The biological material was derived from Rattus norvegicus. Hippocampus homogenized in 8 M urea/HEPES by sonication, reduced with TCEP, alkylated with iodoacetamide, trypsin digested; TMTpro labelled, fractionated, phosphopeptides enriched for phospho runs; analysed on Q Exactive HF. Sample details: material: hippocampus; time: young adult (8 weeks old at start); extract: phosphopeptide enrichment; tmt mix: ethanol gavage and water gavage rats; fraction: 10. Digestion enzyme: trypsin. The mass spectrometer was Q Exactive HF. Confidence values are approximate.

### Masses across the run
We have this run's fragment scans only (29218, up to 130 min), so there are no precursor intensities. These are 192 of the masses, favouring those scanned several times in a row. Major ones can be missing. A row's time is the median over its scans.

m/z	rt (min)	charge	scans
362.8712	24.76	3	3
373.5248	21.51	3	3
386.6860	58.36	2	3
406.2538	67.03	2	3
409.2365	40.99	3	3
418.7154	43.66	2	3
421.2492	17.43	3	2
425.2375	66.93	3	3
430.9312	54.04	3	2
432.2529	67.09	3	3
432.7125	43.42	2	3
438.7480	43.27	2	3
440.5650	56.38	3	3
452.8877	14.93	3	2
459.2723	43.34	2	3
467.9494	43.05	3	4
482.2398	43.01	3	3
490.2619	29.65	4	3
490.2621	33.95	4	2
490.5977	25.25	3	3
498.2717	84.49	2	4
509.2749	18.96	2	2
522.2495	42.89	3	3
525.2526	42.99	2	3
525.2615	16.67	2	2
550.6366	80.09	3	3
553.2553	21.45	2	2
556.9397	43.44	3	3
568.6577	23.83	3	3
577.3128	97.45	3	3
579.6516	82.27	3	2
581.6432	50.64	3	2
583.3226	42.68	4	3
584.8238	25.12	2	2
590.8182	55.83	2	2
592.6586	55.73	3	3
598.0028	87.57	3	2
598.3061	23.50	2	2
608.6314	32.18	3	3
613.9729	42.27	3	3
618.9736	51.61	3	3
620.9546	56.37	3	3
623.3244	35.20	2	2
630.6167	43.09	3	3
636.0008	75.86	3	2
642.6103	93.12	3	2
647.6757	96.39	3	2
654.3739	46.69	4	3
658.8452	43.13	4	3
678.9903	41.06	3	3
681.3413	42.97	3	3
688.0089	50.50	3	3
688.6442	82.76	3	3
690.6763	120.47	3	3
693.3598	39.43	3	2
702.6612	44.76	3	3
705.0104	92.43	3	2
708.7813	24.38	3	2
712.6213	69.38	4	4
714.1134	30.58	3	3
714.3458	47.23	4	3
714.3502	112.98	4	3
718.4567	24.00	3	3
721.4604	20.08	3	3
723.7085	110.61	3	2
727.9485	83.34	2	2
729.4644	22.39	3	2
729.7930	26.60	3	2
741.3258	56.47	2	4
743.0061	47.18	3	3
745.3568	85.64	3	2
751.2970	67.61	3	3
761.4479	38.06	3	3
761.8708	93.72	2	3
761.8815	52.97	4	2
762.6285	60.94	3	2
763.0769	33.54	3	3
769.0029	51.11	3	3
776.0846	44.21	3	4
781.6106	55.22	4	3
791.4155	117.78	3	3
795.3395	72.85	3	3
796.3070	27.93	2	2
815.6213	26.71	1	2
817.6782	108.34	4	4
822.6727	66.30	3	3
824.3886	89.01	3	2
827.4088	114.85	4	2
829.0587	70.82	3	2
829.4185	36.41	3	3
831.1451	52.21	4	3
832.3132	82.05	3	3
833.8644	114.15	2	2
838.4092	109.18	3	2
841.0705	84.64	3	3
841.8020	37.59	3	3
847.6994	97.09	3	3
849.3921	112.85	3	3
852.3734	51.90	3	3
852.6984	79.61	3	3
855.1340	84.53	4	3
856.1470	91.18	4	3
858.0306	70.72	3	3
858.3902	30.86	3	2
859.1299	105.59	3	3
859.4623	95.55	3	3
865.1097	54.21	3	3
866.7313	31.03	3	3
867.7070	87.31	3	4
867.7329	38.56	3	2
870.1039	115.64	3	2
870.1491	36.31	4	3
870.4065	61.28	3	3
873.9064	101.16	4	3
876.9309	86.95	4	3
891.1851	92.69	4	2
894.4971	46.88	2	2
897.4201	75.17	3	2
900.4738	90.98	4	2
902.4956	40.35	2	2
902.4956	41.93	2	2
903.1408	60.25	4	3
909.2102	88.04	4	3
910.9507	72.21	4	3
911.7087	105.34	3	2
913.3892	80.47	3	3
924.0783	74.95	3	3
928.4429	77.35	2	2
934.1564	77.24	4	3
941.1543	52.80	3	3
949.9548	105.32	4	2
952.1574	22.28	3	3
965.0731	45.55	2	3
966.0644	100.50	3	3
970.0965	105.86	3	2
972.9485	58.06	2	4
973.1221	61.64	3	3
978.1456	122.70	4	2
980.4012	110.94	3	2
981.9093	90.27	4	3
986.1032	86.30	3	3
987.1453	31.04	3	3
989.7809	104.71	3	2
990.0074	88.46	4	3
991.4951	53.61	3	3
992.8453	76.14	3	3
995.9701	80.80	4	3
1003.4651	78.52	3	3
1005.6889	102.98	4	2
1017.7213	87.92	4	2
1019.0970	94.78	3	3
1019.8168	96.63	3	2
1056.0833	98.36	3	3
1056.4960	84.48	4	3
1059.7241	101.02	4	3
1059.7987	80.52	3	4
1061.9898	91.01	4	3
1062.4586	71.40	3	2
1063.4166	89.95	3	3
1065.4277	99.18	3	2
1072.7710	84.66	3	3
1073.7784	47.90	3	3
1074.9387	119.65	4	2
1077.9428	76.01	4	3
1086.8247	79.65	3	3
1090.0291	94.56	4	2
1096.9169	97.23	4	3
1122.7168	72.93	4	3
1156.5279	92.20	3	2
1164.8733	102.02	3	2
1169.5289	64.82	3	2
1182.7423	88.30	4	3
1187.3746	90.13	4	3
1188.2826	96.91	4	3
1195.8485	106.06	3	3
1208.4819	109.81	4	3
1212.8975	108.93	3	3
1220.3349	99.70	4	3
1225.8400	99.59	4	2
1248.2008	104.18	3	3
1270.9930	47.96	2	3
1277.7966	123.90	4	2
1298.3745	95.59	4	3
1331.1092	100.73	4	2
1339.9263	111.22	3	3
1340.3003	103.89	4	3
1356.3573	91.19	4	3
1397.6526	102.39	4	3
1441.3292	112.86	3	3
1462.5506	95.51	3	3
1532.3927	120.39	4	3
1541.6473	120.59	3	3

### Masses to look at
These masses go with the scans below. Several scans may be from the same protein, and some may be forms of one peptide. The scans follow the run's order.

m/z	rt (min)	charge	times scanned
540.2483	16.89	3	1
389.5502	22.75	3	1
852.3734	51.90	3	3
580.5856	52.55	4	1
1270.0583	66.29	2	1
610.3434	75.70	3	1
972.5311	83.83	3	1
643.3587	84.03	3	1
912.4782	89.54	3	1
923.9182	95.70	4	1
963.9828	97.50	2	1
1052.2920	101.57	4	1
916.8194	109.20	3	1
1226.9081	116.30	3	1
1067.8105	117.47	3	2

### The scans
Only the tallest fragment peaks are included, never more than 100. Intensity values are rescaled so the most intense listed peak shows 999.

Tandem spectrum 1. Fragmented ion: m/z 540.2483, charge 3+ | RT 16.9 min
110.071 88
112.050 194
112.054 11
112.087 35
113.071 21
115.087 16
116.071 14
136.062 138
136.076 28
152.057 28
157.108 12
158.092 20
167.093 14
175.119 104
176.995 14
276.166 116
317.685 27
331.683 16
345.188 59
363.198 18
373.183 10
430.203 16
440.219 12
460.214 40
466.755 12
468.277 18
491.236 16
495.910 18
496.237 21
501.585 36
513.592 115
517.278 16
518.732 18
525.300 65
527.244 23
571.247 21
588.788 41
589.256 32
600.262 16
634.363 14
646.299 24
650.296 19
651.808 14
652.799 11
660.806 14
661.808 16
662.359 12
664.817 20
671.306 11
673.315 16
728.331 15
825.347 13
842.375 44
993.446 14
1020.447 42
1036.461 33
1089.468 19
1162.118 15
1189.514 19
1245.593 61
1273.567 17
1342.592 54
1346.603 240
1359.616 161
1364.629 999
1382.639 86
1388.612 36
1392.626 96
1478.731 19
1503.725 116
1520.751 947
Assigned peaks: 110.071: H immonium, 112.087: R-NH3 immonium, 136.076: Y immonium, 157.108: y1-H2O, 158.092: y1-NH3, 175.119: y1, 276.166: y2, 331.683: b3^2+, 345.188: y3-H3PO4, 373.183: y6-H3PO4^2+, 430.203: y7-H3PO4^2+, 460.214: y4-H3PO4, 466.755: b5^2+, 468.277: b1, 525.300: b2, 527.244: y9-H3PO4^2+, 588.788: b7^2+, 589.256: y5-H3PO4, 634.363: a3, 662.359: b3, 1245.593: b8-H3PO4
Call: [+304.2071]-YGHNREDS[+79.9663]TR (0.98)
Source protein: LMBR1 domain containing 2 (Lmbrd2, D3ZUP8)

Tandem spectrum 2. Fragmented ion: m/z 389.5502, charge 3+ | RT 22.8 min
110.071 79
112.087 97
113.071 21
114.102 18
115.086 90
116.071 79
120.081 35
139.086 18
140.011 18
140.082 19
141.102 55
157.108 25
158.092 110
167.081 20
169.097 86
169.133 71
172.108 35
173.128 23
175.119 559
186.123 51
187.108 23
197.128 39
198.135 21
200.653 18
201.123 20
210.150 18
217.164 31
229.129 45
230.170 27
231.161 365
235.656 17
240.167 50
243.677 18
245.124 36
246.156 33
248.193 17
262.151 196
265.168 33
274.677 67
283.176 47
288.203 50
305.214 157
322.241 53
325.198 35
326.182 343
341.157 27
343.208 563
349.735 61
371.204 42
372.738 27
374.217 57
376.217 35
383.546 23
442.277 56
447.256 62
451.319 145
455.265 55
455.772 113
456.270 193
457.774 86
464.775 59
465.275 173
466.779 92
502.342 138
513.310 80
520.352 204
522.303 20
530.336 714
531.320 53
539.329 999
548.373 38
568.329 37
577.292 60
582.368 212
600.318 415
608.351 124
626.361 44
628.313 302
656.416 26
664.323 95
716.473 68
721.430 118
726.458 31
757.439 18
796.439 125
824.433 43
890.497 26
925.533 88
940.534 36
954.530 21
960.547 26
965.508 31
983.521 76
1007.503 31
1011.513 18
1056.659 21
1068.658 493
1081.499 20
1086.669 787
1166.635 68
Assigned peaks: 112.087: R-NH3 immonium, 141.102: internal PA-CO, 157.108: y1-H2O, 158.092: y1-NH3, 169.097: internal PA, 169.133: internal PV-CO, 172.108: y3^2+, 175.119: y1, 197.128: internal PV, 229.129: y2-NH3, 231.161: b1^2+, 246.156: y2, 305.214: whole tag, 325.198: y3-H2O, 326.182: y3-NH3, 343.208: y3, 383.546: parent-H2O^3+, 442.277: y4, 522.303: y5-NH3, 530.336: b2-H3PO4, 539.329: y5, 600.318: a2, 608.351: y6-H3PO4, 628.313: b2, 726.458: b4-H3PO4, 796.439: a4, 824.433: b4, 1166.635: parent
Call: [+304.2071]-RS[+79.9663]PVPAR (0.99)
Source protein: LSM14A mRNA processing body assembly factor (Lsm14a, A0A0G2JUK2)

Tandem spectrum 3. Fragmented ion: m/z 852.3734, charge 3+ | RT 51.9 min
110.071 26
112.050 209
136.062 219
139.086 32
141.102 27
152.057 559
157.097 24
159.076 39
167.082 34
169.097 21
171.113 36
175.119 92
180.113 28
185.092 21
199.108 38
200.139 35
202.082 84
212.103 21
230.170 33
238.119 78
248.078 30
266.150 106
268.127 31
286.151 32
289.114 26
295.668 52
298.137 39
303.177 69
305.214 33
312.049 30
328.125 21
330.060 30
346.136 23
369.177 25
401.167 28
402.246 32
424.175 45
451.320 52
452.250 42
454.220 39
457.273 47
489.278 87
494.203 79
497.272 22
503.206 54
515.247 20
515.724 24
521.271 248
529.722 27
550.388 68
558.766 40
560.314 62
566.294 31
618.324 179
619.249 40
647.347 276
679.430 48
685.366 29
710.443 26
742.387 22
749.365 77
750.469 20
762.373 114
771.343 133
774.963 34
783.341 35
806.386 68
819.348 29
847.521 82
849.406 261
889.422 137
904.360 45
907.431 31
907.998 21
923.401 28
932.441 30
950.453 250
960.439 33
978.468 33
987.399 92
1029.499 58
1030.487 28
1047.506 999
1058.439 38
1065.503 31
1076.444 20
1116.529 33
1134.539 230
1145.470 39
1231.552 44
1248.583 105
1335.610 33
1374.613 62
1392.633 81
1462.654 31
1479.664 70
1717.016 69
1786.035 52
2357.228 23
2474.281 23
Assigned peaks: 157.097: internal SP-CO, 159.076: internal GT, 167.082: internal SP-H2O, 171.113: internal PT-CO, 175.119: y1, 185.092: internal SP, 199.108: internal PT, 202.082: internal SN, 286.151: y2-NH3, 289.114: internal SNS, 303.177: y2, 305.214: whole tag, 346.136: internal SGSN, 401.167: internal PTSD, 402.246: y3, 452.250: b1, 489.278: y4, 515.247: y10-H2O^2+, 521.271: b2-H3PO4, 558.766: y11-H2O^2+, 560.314: y5, 618.324: b3-H3PO4, 619.249: b2, 647.347: y6, 749.365: b4-H3PO4, 762.373: y7, 783.341: b4-CH4SO, 806.386: b5-H3PO4, 849.406: y8, 904.360: b5, 907.431: b6-H3PO4, 932.441: y9-H2O, 950.453: y9, 978.468: b7-H3PO4, 987.399: b6-H2O, 1029.499: y10-H2O, 1030.487: y10-NH3, 1047.506: y10, 1058.439: b7-H2O, 1065.503: b8-H3PO4, 1076.444: b7, 1116.529: y11-H2O, 1134.539: y11, 1145.470: b8-H2O, 1231.552: y12-NH3, 1248.583: y12, 1335.610: y13, 1374.613: y14-H2O, 1392.633: y14, 1479.664: y15
Call: [+304.2071]-M[+15.9949]S[+79.9663]PMGTASGSNSPTSDSASVQR (0.99)
Source protein: AN1-type zinc finger protein 5 (Zfand5, B5DF11)

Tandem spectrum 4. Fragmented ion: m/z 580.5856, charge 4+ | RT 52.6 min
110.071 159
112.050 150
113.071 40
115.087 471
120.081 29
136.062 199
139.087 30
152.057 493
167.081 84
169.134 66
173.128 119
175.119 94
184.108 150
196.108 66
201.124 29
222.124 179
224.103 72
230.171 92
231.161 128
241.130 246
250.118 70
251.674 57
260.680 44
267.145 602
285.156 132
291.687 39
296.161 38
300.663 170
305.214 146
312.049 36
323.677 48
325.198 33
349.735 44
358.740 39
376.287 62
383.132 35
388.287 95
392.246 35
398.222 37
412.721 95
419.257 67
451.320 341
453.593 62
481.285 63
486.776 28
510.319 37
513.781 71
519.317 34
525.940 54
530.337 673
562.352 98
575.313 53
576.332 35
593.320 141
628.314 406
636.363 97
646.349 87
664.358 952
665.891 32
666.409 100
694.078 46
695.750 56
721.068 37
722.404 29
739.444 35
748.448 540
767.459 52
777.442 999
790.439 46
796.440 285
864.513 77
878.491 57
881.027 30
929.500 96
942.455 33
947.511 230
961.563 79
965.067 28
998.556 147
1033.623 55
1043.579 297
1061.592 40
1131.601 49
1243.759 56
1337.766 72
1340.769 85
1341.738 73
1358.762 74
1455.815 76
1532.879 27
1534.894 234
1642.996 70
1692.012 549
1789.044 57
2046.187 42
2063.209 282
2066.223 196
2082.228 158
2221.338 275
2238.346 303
Relative to scan 2, the neutral mass is about 1152.68 Da heavier. The peaks in common include that scan's b1^2+ and b2. Moved by the same mass, divided by the ion's charge: that scan's y3^2+ to 748.448 (y11^2+ here), y5 to 1692.012 (y13 here).
Assigned peaks: 231.161: b1^2+, 296.161: internal PPT, 305.214: whole tag, 325.198: y3-NH3^2+, 412.721: b4^2+, 451.320: y1, 453.593: b9^3+, 481.285: y6^2+, 530.337: b2-H3PO4, 562.352: y2-NH3, 576.332: parent-NH3^4+, 628.314: b2, 666.409: y3, 739.444: y11-H2O^2+, 748.448: y11^2+, 767.459: y4, 864.513: y5, 881.027: y14-H3PO4^2+, 961.563: y6, 1131.601: b7-NH3, 1341.738: b9-NH3, 1358.762: b9, 1455.815: b10, 1692.012: y13
Call: [+304.2071]-RS[+79.9663]PVPARPLPPTSQK[+304.2071] (0.99)
Source protein: LSM14A mRNA processing body assembly factor (Lsm14a, A0A0G2JUK2)

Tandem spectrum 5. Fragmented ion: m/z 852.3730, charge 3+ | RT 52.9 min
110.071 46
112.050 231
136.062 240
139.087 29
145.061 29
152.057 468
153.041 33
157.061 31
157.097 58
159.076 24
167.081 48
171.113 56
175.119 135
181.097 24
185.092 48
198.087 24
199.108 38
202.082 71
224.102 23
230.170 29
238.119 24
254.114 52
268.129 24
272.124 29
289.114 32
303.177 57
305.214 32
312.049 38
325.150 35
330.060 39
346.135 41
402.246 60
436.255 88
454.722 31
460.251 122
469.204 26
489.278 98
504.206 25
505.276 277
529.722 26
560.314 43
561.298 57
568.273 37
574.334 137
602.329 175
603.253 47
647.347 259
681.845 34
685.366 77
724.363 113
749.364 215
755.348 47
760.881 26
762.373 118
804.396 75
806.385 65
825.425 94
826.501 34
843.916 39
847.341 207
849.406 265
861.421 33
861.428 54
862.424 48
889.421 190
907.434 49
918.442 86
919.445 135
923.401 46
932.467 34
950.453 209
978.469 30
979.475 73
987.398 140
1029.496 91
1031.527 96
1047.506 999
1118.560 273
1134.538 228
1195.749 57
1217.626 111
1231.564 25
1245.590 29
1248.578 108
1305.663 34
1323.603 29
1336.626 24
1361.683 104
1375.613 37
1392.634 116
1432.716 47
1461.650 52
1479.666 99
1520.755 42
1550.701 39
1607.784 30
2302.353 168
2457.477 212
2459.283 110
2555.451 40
The same precursor as scan 3. A modification may sit on another residue here, which would move the fragments between the two sites. The peaks in common include that scan's y7, y8, y9, y10, y11, y12, y14 and y15.
Assigned peaks: 145.061: internal SG, 157.097: internal SP-CO, 159.076: internal GT, 167.081: internal SP-H2O, 171.113: internal PT-CO, 175.119: y1, 181.097: internal PT-H2O, 185.092: internal SP, 199.108: internal PT, 202.082: internal SN, 289.114: internal SNS, 303.177: y2, 305.214: whole tag, 346.135: internal SGSN, 402.246: y3, 436.255: b1, 489.278: y4, 505.276: b2-H3PO4, 560.314: y5, 602.329: b3-H3PO4, 603.253: b2, 647.347: y6, 749.364: b4-H3PO4, 762.373: y7, 806.385: b5-H3PO4, 847.341: b4, 849.406: y8, 907.434: b6-H3PO4, 950.453: y9, 978.469: b7-H3PO4, 987.398: b6-H2O, 1029.496: y10-H2O, 1047.506: y10, 1134.538: y11, 1231.564: y12-NH3, 1248.578: y12, 1323.603: b11-H3PO4, 1375.613: y14-NH3, 1392.634: y14, 1461.650: y15-H2O, 1479.666: y15, 1550.701: y16
Call: [+304.2071]-MS[+79.9663]PM[+15.9949]GTASGSNSPTSDSASVQR (0.99)
Source protein: AN1-type zinc finger protein 5 (Zfand5, B5DF11)

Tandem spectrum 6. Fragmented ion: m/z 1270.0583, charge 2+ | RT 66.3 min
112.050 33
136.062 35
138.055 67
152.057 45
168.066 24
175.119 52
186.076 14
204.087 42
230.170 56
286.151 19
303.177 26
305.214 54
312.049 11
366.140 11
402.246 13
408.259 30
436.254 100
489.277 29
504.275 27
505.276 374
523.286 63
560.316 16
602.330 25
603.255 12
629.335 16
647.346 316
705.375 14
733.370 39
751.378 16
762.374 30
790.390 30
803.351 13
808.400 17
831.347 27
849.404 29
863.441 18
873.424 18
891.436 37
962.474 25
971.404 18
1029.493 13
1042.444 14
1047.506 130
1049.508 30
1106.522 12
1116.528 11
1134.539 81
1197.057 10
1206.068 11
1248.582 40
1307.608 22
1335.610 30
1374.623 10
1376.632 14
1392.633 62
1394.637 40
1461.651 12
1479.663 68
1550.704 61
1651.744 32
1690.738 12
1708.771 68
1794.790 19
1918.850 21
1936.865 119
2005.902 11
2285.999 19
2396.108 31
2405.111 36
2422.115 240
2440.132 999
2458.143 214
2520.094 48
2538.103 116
Compared with scan 5, this peptide measures about 16.00 Da lighter. The peaks in common include that scan's y7, y8, y10, y11, y12, y14, y15 and y16. Moved by the same mass: that scan's b4 to 831.347.
Assigned peaks: 175.119: y1, 286.151: y2-NH3, 303.177: y2, 305.214: whole tag, 402.246: y3, 408.259: a1, 436.254: b1, 489.277: y4, 505.276: b2-H3PO4, 560.316: y5, 602.330: b3-H3PO4, 603.255: b2, 629.335: y6-H2O, 647.346: y6, 733.370: b4-H3PO4, 762.374: y7, 790.390: b5-H3PO4, 803.351: a4, 831.347: b4, 849.404: y8, 891.436: b6-H3PO4, 962.474: b7-H3PO4, 971.404: b6-H2O, 1029.493: y10-H2O, 1042.444: b7-H2O, 1047.506: y10, 1049.508: b8-H3PO4, 1106.522: b9-H3PO4, 1116.528: y11-H2O, 1134.539: y11, 1248.582: y12, 1307.608: b11-H3PO4, 1335.610: y13, 1374.623: y14-H2O, 1392.633: y14, 1394.637: b12-H3PO4, 1461.651: y15-H2O, 1479.663: y15, 1550.704: y16, 1651.744: y17, 1708.771: y18, 1794.790: b16-H3PO4, 1918.850: y20-H2O, 1936.865: y20, 2005.902: y21-H3PO4
Call: [+304.2071]-MS[+79.9663]PMGTASGSNSPTSDSASVQR (0.99)
Source protein: AN1-type zinc finger protein 5 (Zfand5, B5DF11)

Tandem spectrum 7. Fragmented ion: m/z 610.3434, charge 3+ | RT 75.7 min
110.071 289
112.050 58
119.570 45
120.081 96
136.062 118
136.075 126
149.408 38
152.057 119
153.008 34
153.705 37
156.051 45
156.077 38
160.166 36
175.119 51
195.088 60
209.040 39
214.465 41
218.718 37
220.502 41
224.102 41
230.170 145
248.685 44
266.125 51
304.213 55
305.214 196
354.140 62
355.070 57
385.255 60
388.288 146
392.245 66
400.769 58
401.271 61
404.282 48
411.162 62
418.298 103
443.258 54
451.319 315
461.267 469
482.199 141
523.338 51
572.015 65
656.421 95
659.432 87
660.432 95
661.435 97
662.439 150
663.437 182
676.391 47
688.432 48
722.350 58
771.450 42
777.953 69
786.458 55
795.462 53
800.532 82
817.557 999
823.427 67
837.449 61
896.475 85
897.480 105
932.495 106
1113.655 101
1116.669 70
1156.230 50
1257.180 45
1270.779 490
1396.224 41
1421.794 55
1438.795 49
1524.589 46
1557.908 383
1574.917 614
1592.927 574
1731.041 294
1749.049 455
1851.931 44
Assigned peaks: 304.213: y2^2+, 305.214: whole tag, 392.245: b1, 400.769: y4-NH3^2+, 451.319: y1, 461.267: b2-H3PO4, 523.338: y6^2+, 800.532: y4-NH3, 817.557: y4, 1270.779: y8
Call: [+304.2071]-SS[+79.9663]PQLDPLRK[+304.2071] (0.65)
Source protein: LSM14A mRNA processing body assembly factor (Lsm14a, A0A0G2JUK2), if the peptide is right

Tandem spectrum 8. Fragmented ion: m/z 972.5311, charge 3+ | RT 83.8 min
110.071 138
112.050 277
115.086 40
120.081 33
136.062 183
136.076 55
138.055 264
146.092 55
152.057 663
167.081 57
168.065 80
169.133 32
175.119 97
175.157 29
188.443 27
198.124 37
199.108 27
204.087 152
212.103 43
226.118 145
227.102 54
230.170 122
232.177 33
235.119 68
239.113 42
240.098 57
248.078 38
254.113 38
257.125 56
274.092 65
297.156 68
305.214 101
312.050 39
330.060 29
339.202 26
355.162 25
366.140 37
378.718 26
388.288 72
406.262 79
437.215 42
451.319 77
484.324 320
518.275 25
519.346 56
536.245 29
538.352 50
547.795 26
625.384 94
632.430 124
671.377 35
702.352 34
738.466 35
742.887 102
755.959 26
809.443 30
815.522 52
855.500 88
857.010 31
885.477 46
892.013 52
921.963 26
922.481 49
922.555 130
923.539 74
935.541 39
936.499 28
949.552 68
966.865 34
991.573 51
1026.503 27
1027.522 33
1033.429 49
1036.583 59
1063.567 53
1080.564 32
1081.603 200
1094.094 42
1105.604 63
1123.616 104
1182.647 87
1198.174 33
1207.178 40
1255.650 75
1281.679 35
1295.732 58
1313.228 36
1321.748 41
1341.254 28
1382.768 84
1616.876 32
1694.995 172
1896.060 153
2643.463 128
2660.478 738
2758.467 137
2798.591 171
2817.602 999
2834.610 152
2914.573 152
Assigned peaks: 305.214: whole tag, 406.262: b1, 451.319: y1, 519.346: b2, 538.352: y2, 625.384: y3, 632.430: b3, 738.466: y4, 755.959: y9-H3PO4^2+, 922.555: y6, 949.552: b6, 991.573: y7-H3PO4, 1036.583: b7, 1080.564: b15-H2O^2+, 1105.604: b8-H2O, 1123.616: b8, 1694.995: y11-H3PO4, 1896.060: b13-H3PO4
Call: [+304.2071]-TLLSETSSPSSK[+304.2071]S[+79.9663]PSLSSK[+304.2071] (0.95)
Source protein: ubiquitinyl hydrolase 1 (Usp24, A0A8I6A2B7)

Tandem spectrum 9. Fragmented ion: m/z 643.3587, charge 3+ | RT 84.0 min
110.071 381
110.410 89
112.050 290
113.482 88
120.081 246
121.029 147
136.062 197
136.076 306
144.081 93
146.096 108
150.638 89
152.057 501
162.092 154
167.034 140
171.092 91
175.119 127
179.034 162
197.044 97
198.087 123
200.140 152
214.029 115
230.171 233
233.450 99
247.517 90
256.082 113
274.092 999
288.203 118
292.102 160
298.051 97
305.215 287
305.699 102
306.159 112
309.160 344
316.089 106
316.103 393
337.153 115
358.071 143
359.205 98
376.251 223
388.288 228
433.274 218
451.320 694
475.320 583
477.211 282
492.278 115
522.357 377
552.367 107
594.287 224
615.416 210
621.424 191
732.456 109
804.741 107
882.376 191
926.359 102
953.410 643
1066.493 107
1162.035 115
Assigned peaks: 305.215: whole tag, 451.320: y1, 522.357: y2, 594.287: b2, 621.424: y3, 732.456: y4-NH3, 882.376: b4, 953.410: b5, 1066.493: b6
Call: [+304.2071]-C[+57.0215]EC[+57.0215]QALLQVAK[+304.2071] (0.99)
Source protein: cGMP-dependent 3',5'-cyclic phosphodiesterase (Pde2a, Q01062)

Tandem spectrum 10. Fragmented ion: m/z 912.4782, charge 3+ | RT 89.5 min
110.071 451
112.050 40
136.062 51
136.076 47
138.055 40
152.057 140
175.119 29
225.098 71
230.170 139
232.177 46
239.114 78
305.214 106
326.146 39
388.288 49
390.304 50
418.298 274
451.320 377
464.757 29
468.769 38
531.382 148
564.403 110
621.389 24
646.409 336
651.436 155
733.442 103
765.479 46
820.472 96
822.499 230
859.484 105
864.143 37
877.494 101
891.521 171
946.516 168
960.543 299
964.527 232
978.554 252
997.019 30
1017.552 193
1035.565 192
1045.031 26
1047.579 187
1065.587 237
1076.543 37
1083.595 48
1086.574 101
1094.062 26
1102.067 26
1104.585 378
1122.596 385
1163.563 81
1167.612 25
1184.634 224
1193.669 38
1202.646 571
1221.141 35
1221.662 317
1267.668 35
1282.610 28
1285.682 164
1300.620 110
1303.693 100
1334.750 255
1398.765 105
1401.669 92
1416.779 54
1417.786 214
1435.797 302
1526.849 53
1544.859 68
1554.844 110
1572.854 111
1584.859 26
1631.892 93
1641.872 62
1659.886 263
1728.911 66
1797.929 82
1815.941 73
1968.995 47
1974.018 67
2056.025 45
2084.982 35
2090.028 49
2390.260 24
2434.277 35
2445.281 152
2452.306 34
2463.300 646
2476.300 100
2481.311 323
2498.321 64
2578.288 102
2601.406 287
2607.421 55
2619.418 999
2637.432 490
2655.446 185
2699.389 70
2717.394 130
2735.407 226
Assigned peaks: 110.071: H immonium, 225.098: internal HS, 239.114: internal TH, 305.214: whole tag, 326.146: internal THS, 390.304: a1, 418.298: b1, 451.320: y1, 531.382: b2, 564.403: y2, 646.409: b3, 651.436: y3, 733.442: b4, 765.479: y4, 820.472: b5, 822.499: y5, 859.484: b6-H2O, 877.494: b6, 891.521: y6-H3PO4, 946.516: b7-H2O, 964.527: b7, 978.554: y7-H3PO4, 1017.552: b8-H2O, 1035.565: b8, 1065.587: y8-H3PO4, 1094.062: b20-H3PO4^2+, 1104.585: b9-H2O, 1122.596: b9, 1163.563: y8, 1193.669: a10, 1202.646: y9-H3PO4, 1221.662: b10, 1282.610: y9-H2O, 1300.620: y9, 1303.693: y10-H3PO4, 1334.750: b11, 1401.669: y10, 1416.779: y11-H3PO4, 1417.786: b12-H2O, 1435.797: b12, 1544.859: a13, 1554.844: b13-H2O, 1572.854: b13, 1631.892: a14, 1641.872: b14-H2O, 1659.886: b14, 1728.911: b15-H2O, 1815.941: b16-H3PO4, 2084.982: b18, 2735.407: parent
Call: [+304.2071]-LIDSSGSASVLTHSSS[+79.9663]GNSLK[+304.2071] (0.95)
Source protein: Oxysterol-binding protein (Osbpl9, A0A8I6ANM6)

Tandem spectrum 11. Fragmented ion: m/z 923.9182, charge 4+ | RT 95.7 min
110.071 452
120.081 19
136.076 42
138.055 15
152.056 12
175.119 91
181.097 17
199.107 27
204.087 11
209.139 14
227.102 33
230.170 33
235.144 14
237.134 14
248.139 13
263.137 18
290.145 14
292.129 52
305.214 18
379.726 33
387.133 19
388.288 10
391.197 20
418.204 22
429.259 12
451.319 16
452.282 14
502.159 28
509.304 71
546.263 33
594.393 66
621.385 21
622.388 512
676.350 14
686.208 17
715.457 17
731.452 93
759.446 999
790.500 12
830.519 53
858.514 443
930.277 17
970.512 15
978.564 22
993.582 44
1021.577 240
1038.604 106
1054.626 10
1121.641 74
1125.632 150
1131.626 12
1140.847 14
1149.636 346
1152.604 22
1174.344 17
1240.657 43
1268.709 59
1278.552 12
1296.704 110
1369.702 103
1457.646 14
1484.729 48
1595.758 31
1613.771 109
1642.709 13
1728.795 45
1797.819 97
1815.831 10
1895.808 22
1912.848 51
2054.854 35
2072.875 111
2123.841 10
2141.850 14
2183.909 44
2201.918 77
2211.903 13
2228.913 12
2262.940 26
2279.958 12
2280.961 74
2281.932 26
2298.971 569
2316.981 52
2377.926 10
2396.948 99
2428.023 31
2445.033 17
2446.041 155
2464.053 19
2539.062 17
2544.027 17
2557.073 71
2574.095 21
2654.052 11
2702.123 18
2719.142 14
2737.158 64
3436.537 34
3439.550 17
Assigned peaks: 110.071: H immonium, 120.081: F immonium, 136.076: Y immonium, 175.119: y1, 199.107: internal PE-CO, 209.139: internal HV-CO, 227.102: internal PE, 235.144: internal VY-CO, 237.134: internal HV, 263.137: internal VY, 290.145: y2, 292.129: internal YQ, 305.214: whole tag, 387.133: internal PEC[+57.0215], 391.197: internal VYQ, 418.204: y3, 452.282: b1, 502.159: internal PEC[+57.0215]D, 509.304: b2, 546.263: y4, 594.393: a3, 622.388: b3, 676.350: y8-H2O^2+, 731.452: a4, 759.446: b4, 830.519: a5, 858.514: b5, 978.564: y5, 993.582: a6, 1021.577: b6, 1121.641: a7, 1125.632: y6, 1131.626: b7-H2O, 1149.636: b7, 1240.657: y7, 1268.709: a8, 1296.704: b8, 1369.702: y8, 1484.729: y9, 1595.758: y10-H2O, 1613.771: y10, 1728.795: y11, 1797.819: y12-H3PO4, 1895.808: y12, 1912.848: y13-H3PO4, 2072.875: y14-H3PO4, 2201.918: y15-H3PO4, 2298.971: y16-H3PO4, 2396.948: y16, 2446.041: y17-H3PO4, 2544.027: y17, 2574.095: y18-H3PO4, 2654.052: y18-H2O, 2737.158: y19-H3PO4
Call: [+304.2071]-FGIHVYQFPEC[+57.0215]DS[+79.9663]DEDEDFK[+304.2071]QQDR (0.99)
Source protein: Septin-5 (Septin5, Q9JJM9)

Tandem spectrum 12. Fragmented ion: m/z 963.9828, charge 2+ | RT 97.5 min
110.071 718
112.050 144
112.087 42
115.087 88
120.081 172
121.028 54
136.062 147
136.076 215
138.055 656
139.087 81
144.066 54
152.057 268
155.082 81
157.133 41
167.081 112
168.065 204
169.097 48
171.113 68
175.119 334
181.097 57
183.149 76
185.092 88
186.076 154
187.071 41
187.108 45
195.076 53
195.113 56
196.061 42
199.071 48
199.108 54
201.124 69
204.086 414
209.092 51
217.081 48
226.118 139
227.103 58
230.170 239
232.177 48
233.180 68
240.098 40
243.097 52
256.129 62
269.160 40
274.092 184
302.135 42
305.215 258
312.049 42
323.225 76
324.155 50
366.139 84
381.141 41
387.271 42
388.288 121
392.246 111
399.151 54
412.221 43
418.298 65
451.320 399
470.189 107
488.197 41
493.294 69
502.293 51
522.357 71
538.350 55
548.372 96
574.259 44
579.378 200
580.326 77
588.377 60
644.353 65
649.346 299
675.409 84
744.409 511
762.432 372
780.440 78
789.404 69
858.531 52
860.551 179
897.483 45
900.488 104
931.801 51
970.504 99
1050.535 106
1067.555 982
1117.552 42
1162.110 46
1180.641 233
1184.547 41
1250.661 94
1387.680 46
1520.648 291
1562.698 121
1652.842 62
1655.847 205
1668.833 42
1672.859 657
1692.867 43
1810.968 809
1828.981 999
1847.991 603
Assigned peaks: 112.087: R-NH3 immonium, 175.119: y1, 305.215: whole tag, 324.155: internal PPE, 387.271: y3, 392.246: b1, 493.294: b2, 580.326: b3, 649.346: b4-H3PO4, 744.409: y6, 762.432: b5-H3PO4, 970.504: y8, 1050.535: y9-NH3, 1067.555: y9, 1180.641: y10
Call: [+304.2071]-STSS[+79.9663]LPPEPMEIVR (0.95)
Source protein: Potassium voltage-gated channel subfamily B member 1 (Kcnb1, P15387)

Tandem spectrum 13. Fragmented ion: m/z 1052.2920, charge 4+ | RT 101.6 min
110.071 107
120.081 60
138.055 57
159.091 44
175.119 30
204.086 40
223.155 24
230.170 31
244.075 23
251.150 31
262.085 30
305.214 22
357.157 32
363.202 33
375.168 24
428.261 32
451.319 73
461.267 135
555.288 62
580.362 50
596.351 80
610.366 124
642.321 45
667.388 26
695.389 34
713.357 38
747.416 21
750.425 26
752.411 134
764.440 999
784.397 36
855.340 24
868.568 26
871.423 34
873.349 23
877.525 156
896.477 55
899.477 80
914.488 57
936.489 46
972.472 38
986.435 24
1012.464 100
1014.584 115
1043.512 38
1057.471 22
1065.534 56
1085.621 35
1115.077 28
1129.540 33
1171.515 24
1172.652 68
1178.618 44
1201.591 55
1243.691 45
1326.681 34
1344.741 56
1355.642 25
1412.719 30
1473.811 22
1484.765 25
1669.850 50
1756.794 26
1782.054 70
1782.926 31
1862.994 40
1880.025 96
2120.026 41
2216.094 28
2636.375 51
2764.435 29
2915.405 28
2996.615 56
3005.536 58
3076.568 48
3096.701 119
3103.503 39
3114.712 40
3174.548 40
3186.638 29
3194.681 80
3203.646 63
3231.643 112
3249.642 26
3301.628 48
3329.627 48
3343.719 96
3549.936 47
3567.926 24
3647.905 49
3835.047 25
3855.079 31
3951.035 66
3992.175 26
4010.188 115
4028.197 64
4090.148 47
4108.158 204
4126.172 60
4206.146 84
Assigned peaks: 110.071: H immonium, 175.119: y1, 223.155: internal HL-CO, 251.150: internal HL, 305.214: whole tag, 428.261: y4, 461.267: b2-H3PO4, 596.351: y6, 667.388: y7, 747.416: y8-NH3, 764.440: y8, 877.525: y9, 914.488: b6-H3PO4, 1012.464: b6, 1014.584: y10, 1085.621: y11, 1115.077: y22^2+, 1172.652: y12, 1243.691: y13, 1344.741: y14, 1880.025: b11-H3PO4, 2636.375: b18-H3PO4, 2764.435: b19-H3PO4, 3096.701: y27-H3PO4, 3103.503: b22-H2O, 3174.548: b23-H2O, 3194.681: y27, 3231.643: b24-H3PO4, 3301.628: a24, 3329.627: b24, 3549.936: y31-H3PO4, 3647.905: y31, 4206.146: parent
Call: [+304.2071]-SS[+79.9663]PQLDPLRK[+304.2071]S[+79.9663]PTMEQAVQTASAHLPAPAPVGR (0.65) or [+304.2071]-S[+79.9663]SPQLDPLRK[+304.2071]S[+79.9663]PTMEQAVQTASAHLPAPAPVGR (0.20)
Source protein: LSM14A mRNA processing body assembly factor (Lsm14a, A0A0G2JUK2)

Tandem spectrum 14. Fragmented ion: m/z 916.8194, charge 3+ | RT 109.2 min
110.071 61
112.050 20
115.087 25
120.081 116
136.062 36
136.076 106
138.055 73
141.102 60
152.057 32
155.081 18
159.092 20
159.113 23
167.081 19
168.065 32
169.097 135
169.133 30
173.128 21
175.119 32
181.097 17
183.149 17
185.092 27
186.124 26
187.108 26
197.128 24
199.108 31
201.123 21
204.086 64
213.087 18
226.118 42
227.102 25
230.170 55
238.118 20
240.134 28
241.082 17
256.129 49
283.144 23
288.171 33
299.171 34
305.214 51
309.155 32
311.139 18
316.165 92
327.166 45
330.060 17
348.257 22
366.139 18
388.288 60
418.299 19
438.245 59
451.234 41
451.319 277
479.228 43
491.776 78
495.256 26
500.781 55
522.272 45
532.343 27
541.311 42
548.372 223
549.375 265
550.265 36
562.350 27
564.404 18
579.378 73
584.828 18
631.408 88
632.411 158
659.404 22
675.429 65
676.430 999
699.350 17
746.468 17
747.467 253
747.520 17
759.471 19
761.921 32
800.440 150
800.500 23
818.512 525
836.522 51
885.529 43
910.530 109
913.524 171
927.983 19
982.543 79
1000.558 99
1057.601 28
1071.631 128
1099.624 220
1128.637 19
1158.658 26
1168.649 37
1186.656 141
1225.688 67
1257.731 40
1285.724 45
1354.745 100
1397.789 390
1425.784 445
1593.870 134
Assigned peaks: 120.081: F immonium, 136.076: Y immonium, 141.102: internal AP-CO, 159.113: internal SV-CO, 167.081: b2-H2O, 169.097: internal AP, 173.128: internal IS-CO, 185.092: b2, 187.108: internal SV, 201.123: internal IS, 226.118: internal PQ, 240.134: internal APA, 283.144: internal FY-CO, 305.214: whole tag, 311.139: internal FY, 316.165: internal PAF, 438.245: b4, 451.319: y1, 479.228: internal PAFY, 491.776: b10-H2O^2+, 500.781: b10^2+, 541.311: b11-H2O^2+, 550.265: internal PAFYA, 562.350: y2-NH3, 579.378: y2, 584.828: b12-H2O^2+, 659.404: y3-NH3, 676.430: y3, 747.467: y4, 761.921: b16-H3PO4^2+, 800.440: b8, 885.529: a9, 910.530: y5, 913.524: b9, 982.543: b10-H2O, 1000.558: b10, 1057.601: y6, 1071.631: a11, 1099.624: b11, 1128.637: y7, 1158.658: a12, 1168.649: b12-H2O, 1186.656: b12, 1225.688: y8, 1257.731: a13, 1285.724: b13, 1354.745: b14-H3PO4, 1425.784: b15-H3PO4, 1593.870: b17-H3PO4
Call: [+42.0106]-AAPRPPPAISVSVS[+79.9663]APAFYAPQK[+304.2071] (0.98)
Source protein: Zyxin (Zyx, D4A7U1)

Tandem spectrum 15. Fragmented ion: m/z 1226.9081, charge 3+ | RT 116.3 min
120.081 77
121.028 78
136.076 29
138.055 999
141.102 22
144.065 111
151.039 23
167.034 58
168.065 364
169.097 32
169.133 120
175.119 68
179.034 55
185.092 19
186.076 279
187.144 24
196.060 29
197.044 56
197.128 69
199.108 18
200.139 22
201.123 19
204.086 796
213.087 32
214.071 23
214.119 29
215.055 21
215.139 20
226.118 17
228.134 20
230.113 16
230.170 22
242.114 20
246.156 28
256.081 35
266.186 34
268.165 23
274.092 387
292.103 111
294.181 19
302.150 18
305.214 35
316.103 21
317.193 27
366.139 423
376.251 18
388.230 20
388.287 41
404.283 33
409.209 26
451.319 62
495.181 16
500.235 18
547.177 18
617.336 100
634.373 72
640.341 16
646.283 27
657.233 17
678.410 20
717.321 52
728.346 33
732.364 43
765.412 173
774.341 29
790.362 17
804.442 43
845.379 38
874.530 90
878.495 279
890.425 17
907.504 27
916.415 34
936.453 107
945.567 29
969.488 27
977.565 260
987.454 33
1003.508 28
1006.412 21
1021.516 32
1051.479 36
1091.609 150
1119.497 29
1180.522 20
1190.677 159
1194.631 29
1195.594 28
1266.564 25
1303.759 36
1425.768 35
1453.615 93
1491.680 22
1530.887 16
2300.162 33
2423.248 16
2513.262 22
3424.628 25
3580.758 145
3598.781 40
Assigned peaks: 120.081: F immonium, 230.113: y3-H2O, 305.214: whole tag, 404.283: b1, 634.373: b3, 765.412: b4, 878.495: b5, 977.565: b6, 1091.609: b7, 1190.677: b8, 1303.759: b9
Call: [+304.2071]-VTEMLVNVLSIC[+57.0215]SDDELMTEGEDQFDVGSAA (0.90)
Source protein: Serine/threonine-protein phosphatase 2B catalytic subunit beta isoform (Ppp3cb, P20651)

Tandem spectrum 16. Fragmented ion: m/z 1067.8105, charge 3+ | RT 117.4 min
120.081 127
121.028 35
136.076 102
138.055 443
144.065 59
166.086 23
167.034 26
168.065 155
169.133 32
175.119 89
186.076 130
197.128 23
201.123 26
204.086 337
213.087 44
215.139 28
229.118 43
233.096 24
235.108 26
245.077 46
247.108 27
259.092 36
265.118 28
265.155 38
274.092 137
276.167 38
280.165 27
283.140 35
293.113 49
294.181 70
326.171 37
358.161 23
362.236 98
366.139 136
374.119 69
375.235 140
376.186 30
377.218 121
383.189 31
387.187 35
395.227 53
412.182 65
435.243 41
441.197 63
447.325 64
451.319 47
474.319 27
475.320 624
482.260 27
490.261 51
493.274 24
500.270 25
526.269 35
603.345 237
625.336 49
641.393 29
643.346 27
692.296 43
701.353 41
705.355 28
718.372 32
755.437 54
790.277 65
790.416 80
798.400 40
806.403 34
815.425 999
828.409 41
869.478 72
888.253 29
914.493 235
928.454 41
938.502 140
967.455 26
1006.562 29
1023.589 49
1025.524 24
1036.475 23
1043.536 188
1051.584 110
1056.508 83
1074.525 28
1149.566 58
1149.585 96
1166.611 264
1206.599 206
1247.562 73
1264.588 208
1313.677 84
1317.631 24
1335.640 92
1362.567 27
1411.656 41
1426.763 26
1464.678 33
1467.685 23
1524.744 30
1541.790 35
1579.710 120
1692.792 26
Assigned peaks: 120.081: F immonium, 136.076: Y immonium, 169.133: internal VP-CO, 175.119: y1, 197.128: internal VP, 201.123: internal VT, 213.087: internal PD, 229.118: internal LD, 245.077: internal DE, 259.092: internal EE, 265.118: internal EY-CO, 276.167: y2, 293.113: internal EY, 326.171: internal EVP, 358.161: internal LDE, 362.236: b1, 374.119: internal DEE, 375.235: y3, 376.186: internal LDF, 441.197: internal EVPD, 447.325: a2, 475.320: b2, 490.261: y4, 603.345: y5, 641.393: b4-H3PO4, 718.372: y6, 755.437: b5-H3PO4, 798.400: y7-NH3, 815.425: y7, 869.478: b6-H3PO4, 914.493: y8, 967.455: b6, 1025.524: y9-H2O, 1036.475: b7-H3PO4, 1043.536: y9, 1149.566: b8-H3PO4, 1206.599: y10, 1264.588: b9-H3PO4, 1317.631: y11-H2O, 1335.640: y11, 1362.567: b9, 1411.656: b10-H3PO4, 1464.678: y12, 1524.744: b11-H3PO4, 1579.710: y13, 1692.792: y14
Call: [+304.2071]-GLPS[+79.9663]NNS[+79.9663]LDFLDEEYEVPDLDVTR (0.99)
Source protein: cGMP-dependent 3',5'-cyclic phosphodiesterase (Pde2a, Q01062)

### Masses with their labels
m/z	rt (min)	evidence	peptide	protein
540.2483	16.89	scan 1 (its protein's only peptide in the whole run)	[+304.2071]-YGHNREDS[+79.9663]TR	Lmbrd2 (rests on one peptide)
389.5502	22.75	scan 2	[+304.2071]-RS[+79.9663]PVPAR	Lsm14a
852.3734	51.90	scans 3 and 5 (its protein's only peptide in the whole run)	[+304.2071]-M[+15.9949]S[+79.9663]PMGTASGSNSPTSDSASVQR	Zfand5 (rests on one peptide)
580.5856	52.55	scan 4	[+304.2071]-RS[+79.9663]PVPARPLPPTSQK[+304.2071]	Lsm14a
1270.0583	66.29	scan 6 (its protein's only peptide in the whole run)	[+304.2071]-MS[+79.9663]PMGTASGSNSPTSDSASVQR	Zfand5 (rests on one peptide)
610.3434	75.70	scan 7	[+304.2071]-SS[+79.9663]PQLDPLRK[+304.2071] (uncertain)	Lsm14a, if the peptide is right
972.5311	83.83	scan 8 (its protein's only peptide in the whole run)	[+304.2071]-TLLSETSSPSSK[+304.2071]S[+79.9663]PSLSSK[+304.2071]	Usp24 (rests on one peptide)
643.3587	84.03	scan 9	[+304.2071]-C[+57.0215]EC[+57.0215]QALLQVAK[+304.2071]	Pde2a
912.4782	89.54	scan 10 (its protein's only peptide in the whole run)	[+304.2071]-LIDSSGSASVLTHSSS[+79.9663]GNSLK[+304.2071]	Osbpl9 (rests on one peptide)
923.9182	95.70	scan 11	[+304.2071]-FGIHVYQFPEC[+57.0215]DS[+79.9663]DEDEDFK[+304.2071]QQDR	Septin5
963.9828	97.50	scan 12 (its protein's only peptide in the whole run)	[+304.2071]-STSS[+79.9663]LPPEPMEIVR	Kcnb1 (rests on one peptide)
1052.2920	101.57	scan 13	[+304.2071]-SS[+79.9663]PQLDPLRK[+304.2071]S[+79.9663]PTMEQAVQTASAHLPAPAPVGR (site uncertain)	Lsm14a
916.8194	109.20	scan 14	[+42.0106]-AAPRPPPAISVSVS[+79.9663]APAFYAPQK[+304.2071]	Zyx
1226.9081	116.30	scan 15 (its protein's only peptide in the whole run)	[+304.2071]-VTEMLVNVLSIC[+57.0215]SDDELMTEGEDQFDVGSAA	Ppp3cb (rests on one peptide)
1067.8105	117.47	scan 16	[+304.2071]-GLPS[+79.9663]NNS[+79.9663]LDFLDEEYEVPDLDVTR	Pde2a

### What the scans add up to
- Scans 2, 4 and 13: 3 peptides of LSM14A mRNA processing body assembly factor (Lsm14a, A0A0G2JUK2). These scans cover residues 182-229 of its 477 residues. Scan 7 may belong here too.
- Scans 9 and 16: 2 peptides of cGMP-dependent 3',5'-cyclic phosphodiesterase (Pde2a, Q01062). These scans cover residues 379-389 and 894-917 of its 928 residues.